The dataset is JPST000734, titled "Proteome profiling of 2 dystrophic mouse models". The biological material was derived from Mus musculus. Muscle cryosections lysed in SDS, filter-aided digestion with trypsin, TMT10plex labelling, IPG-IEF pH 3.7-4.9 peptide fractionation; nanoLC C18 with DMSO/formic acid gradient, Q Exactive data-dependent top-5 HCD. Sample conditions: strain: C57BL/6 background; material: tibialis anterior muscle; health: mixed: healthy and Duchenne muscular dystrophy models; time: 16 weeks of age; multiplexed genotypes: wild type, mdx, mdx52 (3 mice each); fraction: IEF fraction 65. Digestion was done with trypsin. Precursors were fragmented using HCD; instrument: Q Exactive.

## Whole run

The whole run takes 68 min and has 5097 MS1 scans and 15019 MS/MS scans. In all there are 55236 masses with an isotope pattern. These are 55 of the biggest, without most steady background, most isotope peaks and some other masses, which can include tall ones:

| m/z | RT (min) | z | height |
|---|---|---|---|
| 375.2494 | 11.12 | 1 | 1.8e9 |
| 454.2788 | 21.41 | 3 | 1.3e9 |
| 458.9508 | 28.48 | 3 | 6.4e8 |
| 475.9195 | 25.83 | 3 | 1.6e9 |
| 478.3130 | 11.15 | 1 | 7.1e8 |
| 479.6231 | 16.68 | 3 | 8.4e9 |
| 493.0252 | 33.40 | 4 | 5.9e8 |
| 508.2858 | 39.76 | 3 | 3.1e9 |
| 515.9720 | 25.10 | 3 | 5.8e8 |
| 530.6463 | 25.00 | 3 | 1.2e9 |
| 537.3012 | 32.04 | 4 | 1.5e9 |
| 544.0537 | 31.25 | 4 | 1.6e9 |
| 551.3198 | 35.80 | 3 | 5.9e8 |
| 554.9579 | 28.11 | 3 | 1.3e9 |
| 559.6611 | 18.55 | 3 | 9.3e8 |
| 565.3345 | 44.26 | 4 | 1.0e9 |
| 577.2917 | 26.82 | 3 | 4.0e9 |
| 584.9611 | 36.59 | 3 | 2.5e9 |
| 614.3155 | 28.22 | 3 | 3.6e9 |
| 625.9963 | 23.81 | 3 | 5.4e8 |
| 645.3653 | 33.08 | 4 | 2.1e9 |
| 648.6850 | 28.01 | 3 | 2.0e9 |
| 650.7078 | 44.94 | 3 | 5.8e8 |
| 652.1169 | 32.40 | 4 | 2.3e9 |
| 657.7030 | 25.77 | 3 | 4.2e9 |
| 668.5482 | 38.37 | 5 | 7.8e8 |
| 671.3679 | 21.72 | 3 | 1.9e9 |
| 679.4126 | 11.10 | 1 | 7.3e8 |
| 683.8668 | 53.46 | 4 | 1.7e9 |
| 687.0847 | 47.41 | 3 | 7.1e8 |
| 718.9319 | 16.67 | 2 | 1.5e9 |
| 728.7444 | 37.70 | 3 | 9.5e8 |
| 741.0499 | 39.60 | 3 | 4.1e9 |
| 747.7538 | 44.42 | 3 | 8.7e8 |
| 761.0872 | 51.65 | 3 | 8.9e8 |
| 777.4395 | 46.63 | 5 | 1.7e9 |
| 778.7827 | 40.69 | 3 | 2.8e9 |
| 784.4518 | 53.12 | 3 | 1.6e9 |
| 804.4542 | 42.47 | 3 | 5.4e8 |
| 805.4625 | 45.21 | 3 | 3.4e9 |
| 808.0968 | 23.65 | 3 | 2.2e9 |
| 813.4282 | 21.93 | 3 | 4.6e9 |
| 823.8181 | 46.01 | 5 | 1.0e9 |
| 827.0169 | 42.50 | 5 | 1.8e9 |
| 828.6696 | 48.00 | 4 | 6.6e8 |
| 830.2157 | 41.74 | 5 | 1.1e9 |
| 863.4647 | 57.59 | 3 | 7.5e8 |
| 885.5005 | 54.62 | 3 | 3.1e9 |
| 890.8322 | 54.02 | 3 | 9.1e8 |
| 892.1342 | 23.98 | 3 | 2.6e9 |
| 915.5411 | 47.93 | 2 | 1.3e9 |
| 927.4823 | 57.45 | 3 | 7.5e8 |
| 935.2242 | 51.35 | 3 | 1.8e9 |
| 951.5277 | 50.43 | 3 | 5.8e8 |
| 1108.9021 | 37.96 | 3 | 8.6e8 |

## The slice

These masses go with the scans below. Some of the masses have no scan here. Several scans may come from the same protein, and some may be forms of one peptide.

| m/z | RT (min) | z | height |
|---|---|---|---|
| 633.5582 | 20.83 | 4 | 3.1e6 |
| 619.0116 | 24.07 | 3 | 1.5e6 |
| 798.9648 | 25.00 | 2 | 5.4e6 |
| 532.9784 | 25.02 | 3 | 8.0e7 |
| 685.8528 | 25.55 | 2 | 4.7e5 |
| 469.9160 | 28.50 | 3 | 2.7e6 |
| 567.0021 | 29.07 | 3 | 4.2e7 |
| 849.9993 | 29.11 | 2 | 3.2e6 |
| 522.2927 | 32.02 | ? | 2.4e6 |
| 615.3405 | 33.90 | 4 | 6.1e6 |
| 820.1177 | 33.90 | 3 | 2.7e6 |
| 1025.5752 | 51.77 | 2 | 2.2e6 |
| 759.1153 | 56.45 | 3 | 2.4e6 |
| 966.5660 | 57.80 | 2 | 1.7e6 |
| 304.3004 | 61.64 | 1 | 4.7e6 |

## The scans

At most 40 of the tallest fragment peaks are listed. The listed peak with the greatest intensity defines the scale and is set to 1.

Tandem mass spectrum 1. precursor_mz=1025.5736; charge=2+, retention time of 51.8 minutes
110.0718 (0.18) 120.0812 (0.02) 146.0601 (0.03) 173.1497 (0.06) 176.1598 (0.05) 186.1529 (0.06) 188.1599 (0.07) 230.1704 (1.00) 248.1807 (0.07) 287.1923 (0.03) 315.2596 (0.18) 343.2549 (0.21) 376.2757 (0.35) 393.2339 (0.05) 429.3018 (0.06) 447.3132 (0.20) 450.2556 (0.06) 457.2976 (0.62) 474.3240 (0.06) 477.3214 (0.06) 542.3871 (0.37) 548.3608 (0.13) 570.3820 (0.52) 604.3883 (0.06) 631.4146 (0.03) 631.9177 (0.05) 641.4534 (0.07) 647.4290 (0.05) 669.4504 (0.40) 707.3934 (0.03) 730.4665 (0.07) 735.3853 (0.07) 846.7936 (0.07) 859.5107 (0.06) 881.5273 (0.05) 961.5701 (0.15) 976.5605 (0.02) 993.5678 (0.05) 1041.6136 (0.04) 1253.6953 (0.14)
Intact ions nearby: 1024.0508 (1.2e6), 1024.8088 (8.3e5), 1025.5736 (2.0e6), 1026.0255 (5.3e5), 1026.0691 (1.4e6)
First choice: (tmt)-INIVPDM(ox)VEM(ox)VTAK(tmt) (prob. 0.99)
Marked peaks: intact tag 230.1704, a1 315.2596, b1 343.2549, y1 376.2757, a2 429.3018, y2 447.3132, b2 457.2976, a3 542.3871, y3 548.3608, b3 570.3820, a4 641.4534, y4 647.4290, b4 669.4504, y5-CH4SO 730.4665, y6-CH4SO 859.5107, b6 881.5273, precursor-CH4SO++ 993.5678

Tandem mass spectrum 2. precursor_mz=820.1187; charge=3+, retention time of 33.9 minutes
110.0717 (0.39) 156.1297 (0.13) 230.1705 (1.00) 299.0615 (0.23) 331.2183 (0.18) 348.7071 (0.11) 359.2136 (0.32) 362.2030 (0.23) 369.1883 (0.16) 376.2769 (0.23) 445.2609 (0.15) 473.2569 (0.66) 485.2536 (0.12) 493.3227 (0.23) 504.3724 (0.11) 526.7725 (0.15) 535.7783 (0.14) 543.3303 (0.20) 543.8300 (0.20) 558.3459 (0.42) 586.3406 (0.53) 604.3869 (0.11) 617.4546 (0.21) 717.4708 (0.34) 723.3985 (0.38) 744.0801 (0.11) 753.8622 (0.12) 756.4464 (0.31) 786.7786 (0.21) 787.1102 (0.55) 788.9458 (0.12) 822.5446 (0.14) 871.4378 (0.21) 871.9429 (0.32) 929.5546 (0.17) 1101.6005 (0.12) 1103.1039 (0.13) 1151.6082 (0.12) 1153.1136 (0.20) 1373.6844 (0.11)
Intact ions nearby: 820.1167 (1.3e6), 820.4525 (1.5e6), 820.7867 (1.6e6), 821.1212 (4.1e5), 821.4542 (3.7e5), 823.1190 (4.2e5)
First choice: (tmt)-ENLHYTTVADRPDIK(succ)K(tmt) (prob. 0.90)
Marked peaks: imm. H 110.0717, intact tag 230.1705, a1 331.2183, b1 359.2136, b4++ 362.2030, internal DRP 369.1883, y1 376.2769, a2 445.2609, b2 473.2569, b6-H2O++ 485.2536, b7-H2O++ 535.7783, y6++ 543.3303, y6++ isotope 543.8300, a3 558.3459, b3 586.3406, y2 604.3869, y3 717.4708, b4 723.3985, b13++ 871.4378, b13++ isotope 871.9429, y5 929.5546, b10 1373.6844

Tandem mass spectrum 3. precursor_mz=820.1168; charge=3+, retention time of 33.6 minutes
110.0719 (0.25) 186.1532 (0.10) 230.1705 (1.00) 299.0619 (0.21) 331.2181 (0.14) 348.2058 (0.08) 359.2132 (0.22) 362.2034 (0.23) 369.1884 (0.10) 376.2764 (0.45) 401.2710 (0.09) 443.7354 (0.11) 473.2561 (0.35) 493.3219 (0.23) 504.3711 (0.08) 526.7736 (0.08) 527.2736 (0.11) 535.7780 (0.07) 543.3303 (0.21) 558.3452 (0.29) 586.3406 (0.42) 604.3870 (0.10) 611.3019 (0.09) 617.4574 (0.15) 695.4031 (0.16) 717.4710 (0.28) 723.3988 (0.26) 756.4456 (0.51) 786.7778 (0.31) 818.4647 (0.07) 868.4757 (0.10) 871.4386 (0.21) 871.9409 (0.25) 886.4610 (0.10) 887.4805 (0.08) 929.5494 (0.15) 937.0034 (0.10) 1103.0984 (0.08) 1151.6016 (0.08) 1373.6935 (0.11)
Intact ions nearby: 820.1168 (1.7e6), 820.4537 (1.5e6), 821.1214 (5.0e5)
The same precursor as scan 2 and at about the same time. Recurring here: scan 2's b4++, b10, b13++, y1, y2, y3, y5 and y6++.
First choice: (tmt)-ENLHYTTVADRPDIK(succ)K(tmt) (prob. 0.90)
Marked peaks: imm. H 110.0719, intact tag 230.1705, a1 331.2181, b1 359.2132, b4++ 362.2034, internal DRP 369.1884, y1 376.2764, b5++ 443.7354, b2 473.2561, b7-H2O++ 535.7780, y6++ 543.3303, a3 558.3452, b3 586.3406, y2 604.3870, a4 695.4031, y3 717.4710, b4 723.3988, y12++ 868.4757, b13++ 871.4386, b13++ isotope 871.9409, b5 886.4610, y5 929.5494, y13++ 937.0034, b10 1373.6935

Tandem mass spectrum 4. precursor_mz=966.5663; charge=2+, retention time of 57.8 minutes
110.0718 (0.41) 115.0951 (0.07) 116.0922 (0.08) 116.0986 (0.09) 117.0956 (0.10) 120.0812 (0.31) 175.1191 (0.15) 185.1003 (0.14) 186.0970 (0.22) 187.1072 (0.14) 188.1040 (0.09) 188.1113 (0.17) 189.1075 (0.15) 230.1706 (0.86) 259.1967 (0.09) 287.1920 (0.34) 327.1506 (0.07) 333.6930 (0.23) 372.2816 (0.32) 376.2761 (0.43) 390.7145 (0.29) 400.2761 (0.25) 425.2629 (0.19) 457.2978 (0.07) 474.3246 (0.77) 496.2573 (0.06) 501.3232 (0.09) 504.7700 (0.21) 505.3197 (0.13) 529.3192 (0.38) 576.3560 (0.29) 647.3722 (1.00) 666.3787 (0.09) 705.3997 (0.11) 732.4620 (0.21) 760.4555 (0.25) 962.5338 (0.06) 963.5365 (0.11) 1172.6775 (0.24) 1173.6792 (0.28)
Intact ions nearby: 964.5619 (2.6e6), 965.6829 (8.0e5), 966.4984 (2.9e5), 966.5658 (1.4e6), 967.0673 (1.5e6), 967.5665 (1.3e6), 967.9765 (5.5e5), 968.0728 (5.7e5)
First choice: (tmt)-GIGW(kyn)LPLGSLEAEK(tmt) (prob. 0.90)
Marked peaks: intact tag 230.1706, a1 259.1967, b1 287.1920, a2 372.2816, y1 376.2761, b2 400.2761, b3 457.2978, y2 505.3197, y3 576.3560, b4 647.3722, y4 705.3997, a5 732.4620, b5 760.4555, y7 962.5338, y9 1172.6775, y9 isotope 1173.6792

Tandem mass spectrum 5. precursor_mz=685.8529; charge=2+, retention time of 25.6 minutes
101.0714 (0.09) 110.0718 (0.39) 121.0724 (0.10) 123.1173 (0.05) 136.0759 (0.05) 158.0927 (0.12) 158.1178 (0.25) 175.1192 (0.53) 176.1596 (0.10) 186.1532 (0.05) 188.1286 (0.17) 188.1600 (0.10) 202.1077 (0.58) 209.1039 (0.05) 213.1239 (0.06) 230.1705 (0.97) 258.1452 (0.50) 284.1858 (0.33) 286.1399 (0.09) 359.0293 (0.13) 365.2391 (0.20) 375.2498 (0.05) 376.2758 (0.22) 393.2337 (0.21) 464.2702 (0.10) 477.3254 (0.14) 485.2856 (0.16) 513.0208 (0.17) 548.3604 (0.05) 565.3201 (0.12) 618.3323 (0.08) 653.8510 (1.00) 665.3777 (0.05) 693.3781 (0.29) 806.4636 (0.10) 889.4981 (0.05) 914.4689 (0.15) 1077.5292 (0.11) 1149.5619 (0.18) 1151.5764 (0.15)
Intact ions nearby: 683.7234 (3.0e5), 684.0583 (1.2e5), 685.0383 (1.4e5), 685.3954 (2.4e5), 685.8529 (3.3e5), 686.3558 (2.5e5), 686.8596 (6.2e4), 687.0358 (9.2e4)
First choice: (tmt)-YATQLM(ox)NER (prob. 0.99)
Marked peaks: imm. Q 101.0714, imm. Y 136.0759, y1-NH3 158.0927, y1 175.1192, intact tag 230.1705, a1 365.2391, b1 393.2337, b2 464.2702, b3 565.3201, precursor-CH4SO++ 653.8510, b4 693.3781, b5 806.4636, b6-CH4SO 889.4981, y8-CH4SO 914.4689

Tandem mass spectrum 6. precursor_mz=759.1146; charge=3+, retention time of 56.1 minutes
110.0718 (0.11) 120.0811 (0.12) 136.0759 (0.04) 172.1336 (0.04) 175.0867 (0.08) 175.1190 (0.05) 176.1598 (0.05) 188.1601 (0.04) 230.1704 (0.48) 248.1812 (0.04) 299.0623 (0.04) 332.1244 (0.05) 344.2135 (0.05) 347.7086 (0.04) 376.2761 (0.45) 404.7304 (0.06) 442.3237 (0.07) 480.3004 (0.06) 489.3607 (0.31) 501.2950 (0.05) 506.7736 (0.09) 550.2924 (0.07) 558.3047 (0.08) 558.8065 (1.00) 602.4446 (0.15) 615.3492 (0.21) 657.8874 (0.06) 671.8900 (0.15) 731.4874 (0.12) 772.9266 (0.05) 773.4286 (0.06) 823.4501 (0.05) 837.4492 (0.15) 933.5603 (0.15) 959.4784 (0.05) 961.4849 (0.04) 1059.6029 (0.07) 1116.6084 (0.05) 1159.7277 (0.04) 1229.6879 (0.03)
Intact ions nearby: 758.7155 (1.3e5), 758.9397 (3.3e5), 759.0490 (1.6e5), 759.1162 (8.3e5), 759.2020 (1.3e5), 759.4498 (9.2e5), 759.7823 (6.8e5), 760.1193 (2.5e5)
First choice: (tmt)-NNGK(tmt)EDLIW(ox)EILK(tmt) (prob. 0.90)
Marked peaks: intact tag 230.1704, internal W(ox)E 332.1244, b1 344.2135, y1 376.2761, y2 489.3607, b5++ 501.2950, b6-NH3++ 550.2924, b6++ 558.8065, y3 602.4446, b7++ 615.3492, b8++ 671.8900, y4 731.4874, b9++ 772.9266, b9++ isotope 773.4286, b10++ 837.4492, y5 933.5603, b6 1116.6084, y7 1159.7277, b7 1229.6879

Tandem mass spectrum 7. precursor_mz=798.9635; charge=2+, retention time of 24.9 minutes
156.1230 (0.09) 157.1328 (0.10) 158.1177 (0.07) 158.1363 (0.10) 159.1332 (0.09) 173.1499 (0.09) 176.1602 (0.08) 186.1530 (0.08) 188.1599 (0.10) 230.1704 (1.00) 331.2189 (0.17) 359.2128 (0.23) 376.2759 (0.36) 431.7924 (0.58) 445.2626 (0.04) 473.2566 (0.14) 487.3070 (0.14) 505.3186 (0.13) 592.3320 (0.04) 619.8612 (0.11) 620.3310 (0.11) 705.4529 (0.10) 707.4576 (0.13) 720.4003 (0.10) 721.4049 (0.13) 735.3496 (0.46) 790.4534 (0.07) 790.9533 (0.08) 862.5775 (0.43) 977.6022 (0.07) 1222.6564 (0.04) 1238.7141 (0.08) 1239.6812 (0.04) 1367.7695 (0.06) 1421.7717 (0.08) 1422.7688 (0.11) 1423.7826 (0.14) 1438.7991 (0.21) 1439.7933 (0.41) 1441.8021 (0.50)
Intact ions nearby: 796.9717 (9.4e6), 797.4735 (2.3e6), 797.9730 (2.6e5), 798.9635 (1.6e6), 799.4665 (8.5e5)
First choice: (tmt)-ENFDK(tmt)EK(tmt) (prob. 0.99)
Marked peaks: intact tag 230.1704, a1 331.2189, b1 359.2128, y1 376.2759, a2 445.2626, b2 473.2566, y2-H2O 487.3070, y2 505.3186, a3 592.3320, y6++ 619.8612, b4 735.3496, precursor-NH3++ 790.4534, precursor-NH3++ isotope 790.9533, y3 862.5775, y4 977.6022, y6 1238.7141

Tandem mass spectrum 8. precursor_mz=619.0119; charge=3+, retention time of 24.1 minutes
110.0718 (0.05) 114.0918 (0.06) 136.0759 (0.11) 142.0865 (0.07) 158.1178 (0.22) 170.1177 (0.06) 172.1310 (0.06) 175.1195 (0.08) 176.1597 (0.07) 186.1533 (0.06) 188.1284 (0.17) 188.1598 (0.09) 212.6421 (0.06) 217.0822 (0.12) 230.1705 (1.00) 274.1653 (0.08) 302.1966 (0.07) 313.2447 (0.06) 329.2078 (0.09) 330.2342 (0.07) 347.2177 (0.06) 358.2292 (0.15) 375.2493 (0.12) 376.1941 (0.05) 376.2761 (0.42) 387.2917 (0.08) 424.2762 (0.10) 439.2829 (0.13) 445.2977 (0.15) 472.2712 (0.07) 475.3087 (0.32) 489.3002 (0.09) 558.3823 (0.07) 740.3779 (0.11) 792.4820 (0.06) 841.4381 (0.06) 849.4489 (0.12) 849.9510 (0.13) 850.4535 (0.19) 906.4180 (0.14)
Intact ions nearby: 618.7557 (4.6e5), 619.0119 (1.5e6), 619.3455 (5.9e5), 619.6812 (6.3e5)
First choice: (tmt)-QNW(kyn)EDTK(tmt)DK(tmt) (prob. 0.85)
Marked peaks: intact tag 230.1705, a1 330.2342, b1 358.2292, y1 376.2761, b2 472.2712, y4++ 475.3087, b8++ 740.3779, b5 906.4180

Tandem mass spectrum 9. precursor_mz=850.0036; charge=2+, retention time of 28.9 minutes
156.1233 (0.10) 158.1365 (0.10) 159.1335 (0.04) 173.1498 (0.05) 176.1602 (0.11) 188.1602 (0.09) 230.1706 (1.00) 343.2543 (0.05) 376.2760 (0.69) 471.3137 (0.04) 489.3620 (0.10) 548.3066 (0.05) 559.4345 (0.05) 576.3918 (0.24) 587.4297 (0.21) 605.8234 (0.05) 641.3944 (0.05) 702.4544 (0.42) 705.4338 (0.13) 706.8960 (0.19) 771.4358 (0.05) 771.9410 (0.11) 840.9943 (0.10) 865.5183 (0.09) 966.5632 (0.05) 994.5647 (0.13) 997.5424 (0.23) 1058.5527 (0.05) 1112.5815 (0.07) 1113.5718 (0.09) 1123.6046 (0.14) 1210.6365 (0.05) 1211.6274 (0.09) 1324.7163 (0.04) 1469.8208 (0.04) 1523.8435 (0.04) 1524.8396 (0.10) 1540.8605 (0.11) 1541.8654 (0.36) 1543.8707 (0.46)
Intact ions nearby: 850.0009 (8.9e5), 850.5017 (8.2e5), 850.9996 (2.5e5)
First choice: (tmt)-K(tmt)DYEESIK(tmt) (prob. 0.99)
Marked peaks: intact tag 230.1706, y1 376.2760, y2 489.3620, a1 559.4345, y3 576.3918, b1 587.4297, b6++ 605.8234, b2 702.4544, y4 705.4338, precursor-H2O++ 840.9943, b3 865.5183, a4 966.5632, b4 994.5647, y6 997.5424, y7 1112.5815, b5 1123.6046, b6 1210.6365

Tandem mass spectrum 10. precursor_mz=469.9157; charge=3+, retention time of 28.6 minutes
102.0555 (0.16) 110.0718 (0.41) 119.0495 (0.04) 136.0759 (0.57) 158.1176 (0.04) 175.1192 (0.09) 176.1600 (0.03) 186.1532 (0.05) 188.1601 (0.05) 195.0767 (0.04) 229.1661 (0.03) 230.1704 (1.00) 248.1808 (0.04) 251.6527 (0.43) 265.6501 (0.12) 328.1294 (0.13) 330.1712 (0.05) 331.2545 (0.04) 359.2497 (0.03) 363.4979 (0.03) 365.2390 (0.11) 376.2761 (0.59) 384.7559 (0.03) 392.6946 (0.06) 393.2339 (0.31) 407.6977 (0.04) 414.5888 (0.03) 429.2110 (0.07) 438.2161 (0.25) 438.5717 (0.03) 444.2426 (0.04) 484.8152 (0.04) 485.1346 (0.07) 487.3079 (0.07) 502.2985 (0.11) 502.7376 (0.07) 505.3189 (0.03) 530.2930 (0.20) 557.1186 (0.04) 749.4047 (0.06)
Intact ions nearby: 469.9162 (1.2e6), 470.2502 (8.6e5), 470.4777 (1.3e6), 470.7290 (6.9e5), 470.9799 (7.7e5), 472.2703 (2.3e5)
First choice: (tmt)-YHED(-h2o)FEK(tmt) (prob. 0.85)
Marked peaks: imm. E 102.0555, imm. H 110.0718, imm. Y 136.0759, intact tag 230.1704, b2++ 265.6501, b3++ 330.1712, y1-NH3 359.2497, a1 365.2390, y1 376.2761, b1 393.2339, y2-H2O 487.3079, a2 502.2985, y2 505.3189, b2 530.2930, y4 749.4047

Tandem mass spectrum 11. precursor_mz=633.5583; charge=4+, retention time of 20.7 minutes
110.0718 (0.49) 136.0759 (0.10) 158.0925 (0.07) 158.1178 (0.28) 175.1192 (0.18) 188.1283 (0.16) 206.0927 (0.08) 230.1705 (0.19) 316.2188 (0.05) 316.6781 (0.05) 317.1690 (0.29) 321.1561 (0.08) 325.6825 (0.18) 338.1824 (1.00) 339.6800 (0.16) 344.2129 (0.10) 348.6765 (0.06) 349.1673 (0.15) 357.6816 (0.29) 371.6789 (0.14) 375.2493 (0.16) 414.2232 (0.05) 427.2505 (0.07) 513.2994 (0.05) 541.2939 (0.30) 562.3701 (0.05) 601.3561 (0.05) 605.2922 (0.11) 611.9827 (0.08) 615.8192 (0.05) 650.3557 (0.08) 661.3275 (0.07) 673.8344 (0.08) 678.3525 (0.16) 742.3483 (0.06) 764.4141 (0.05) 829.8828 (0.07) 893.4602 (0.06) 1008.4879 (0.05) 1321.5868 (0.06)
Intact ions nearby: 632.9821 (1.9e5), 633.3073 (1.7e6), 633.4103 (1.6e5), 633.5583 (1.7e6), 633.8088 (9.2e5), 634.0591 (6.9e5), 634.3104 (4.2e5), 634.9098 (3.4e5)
First choice: (tmt)-NM(ox)NHIQSDN(deam)EYK(tmt)QDYR at M+1 (prob. 0.55); alternatively (tmt)-NM(ox)NHIQ(deam)SDNEYK(tmt)QDYR at M+1 (prob. 0.05)
Marked peaks, taking the likeliest candidate: imm. H 110.0718, imm. Y 136.0759, y1-NH3 158.0925, y1 175.1192, intact tag 230.1705, a1 316.2188, y2-NH3 321.1561, y2 338.1824, b1 344.2129, b4++ 371.6789, b2-CH4SO 427.2505, b3-CH4SO 541.2939, b3 605.2922, y7++ 615.8192, b4-CH4SO 678.3525, b4 742.3483, internal YK(tmt)QD 764.4141, y11-NH3++ 829.8828

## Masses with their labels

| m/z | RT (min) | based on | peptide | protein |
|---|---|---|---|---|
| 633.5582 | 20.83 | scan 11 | (tmt)-NM(ox)NHIQSDN(deam)EYK(tmt)QDYR at M+1 (uncertain) | Neb, if the peptide is right |
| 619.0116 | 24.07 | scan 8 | (tmt)-QNW(kyn)EDTK(tmt)DK(tmt) | Neb |
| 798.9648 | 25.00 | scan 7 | (tmt)-ENFDK(tmt)EK(tmt) | Neb |
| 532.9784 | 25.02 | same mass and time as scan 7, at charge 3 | (tmt)-ENFDK(tmt)EK(tmt) | Neb |
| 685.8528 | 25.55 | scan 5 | (tmt)-YATQLM(ox)NER | a variant or close relative of Neb |
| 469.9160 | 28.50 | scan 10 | (tmt)-YHED(-h2o)FEK(tmt) | Neb |
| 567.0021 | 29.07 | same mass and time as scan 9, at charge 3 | (tmt)-K(tmt)DYEESIK(tmt) | Neb |
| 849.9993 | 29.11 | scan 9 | (tmt)-K(tmt)DYEESIK(tmt) | Neb |
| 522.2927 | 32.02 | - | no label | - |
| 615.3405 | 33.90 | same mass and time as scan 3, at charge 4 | (tmt)-ENLHYTTVADRPDIK(succ)K(tmt) | Neb |
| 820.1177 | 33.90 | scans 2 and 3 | (tmt)-ENLHYTTVADRPDIK(succ)K(tmt) | Neb |
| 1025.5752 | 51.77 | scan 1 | (tmt)-INIVPDM(ox)VEM(ox)VTAK(tmt) | Neb |
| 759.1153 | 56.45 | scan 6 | (tmt)-NNGK(tmt)EDLIW(ox)EILK(tmt) | Tf |
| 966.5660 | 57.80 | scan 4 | (tmt)-GIGW(kyn)LPLGSLEAEK(tmt) | Neb |
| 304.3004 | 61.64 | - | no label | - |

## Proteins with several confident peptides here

- Scans 1, 2, 3, 4, 5, 7, 8, 9 and 10: 8 peptides of Nebulin (Neb, A0A571BF58) or of its close relatives. Scan 11 may belong here too.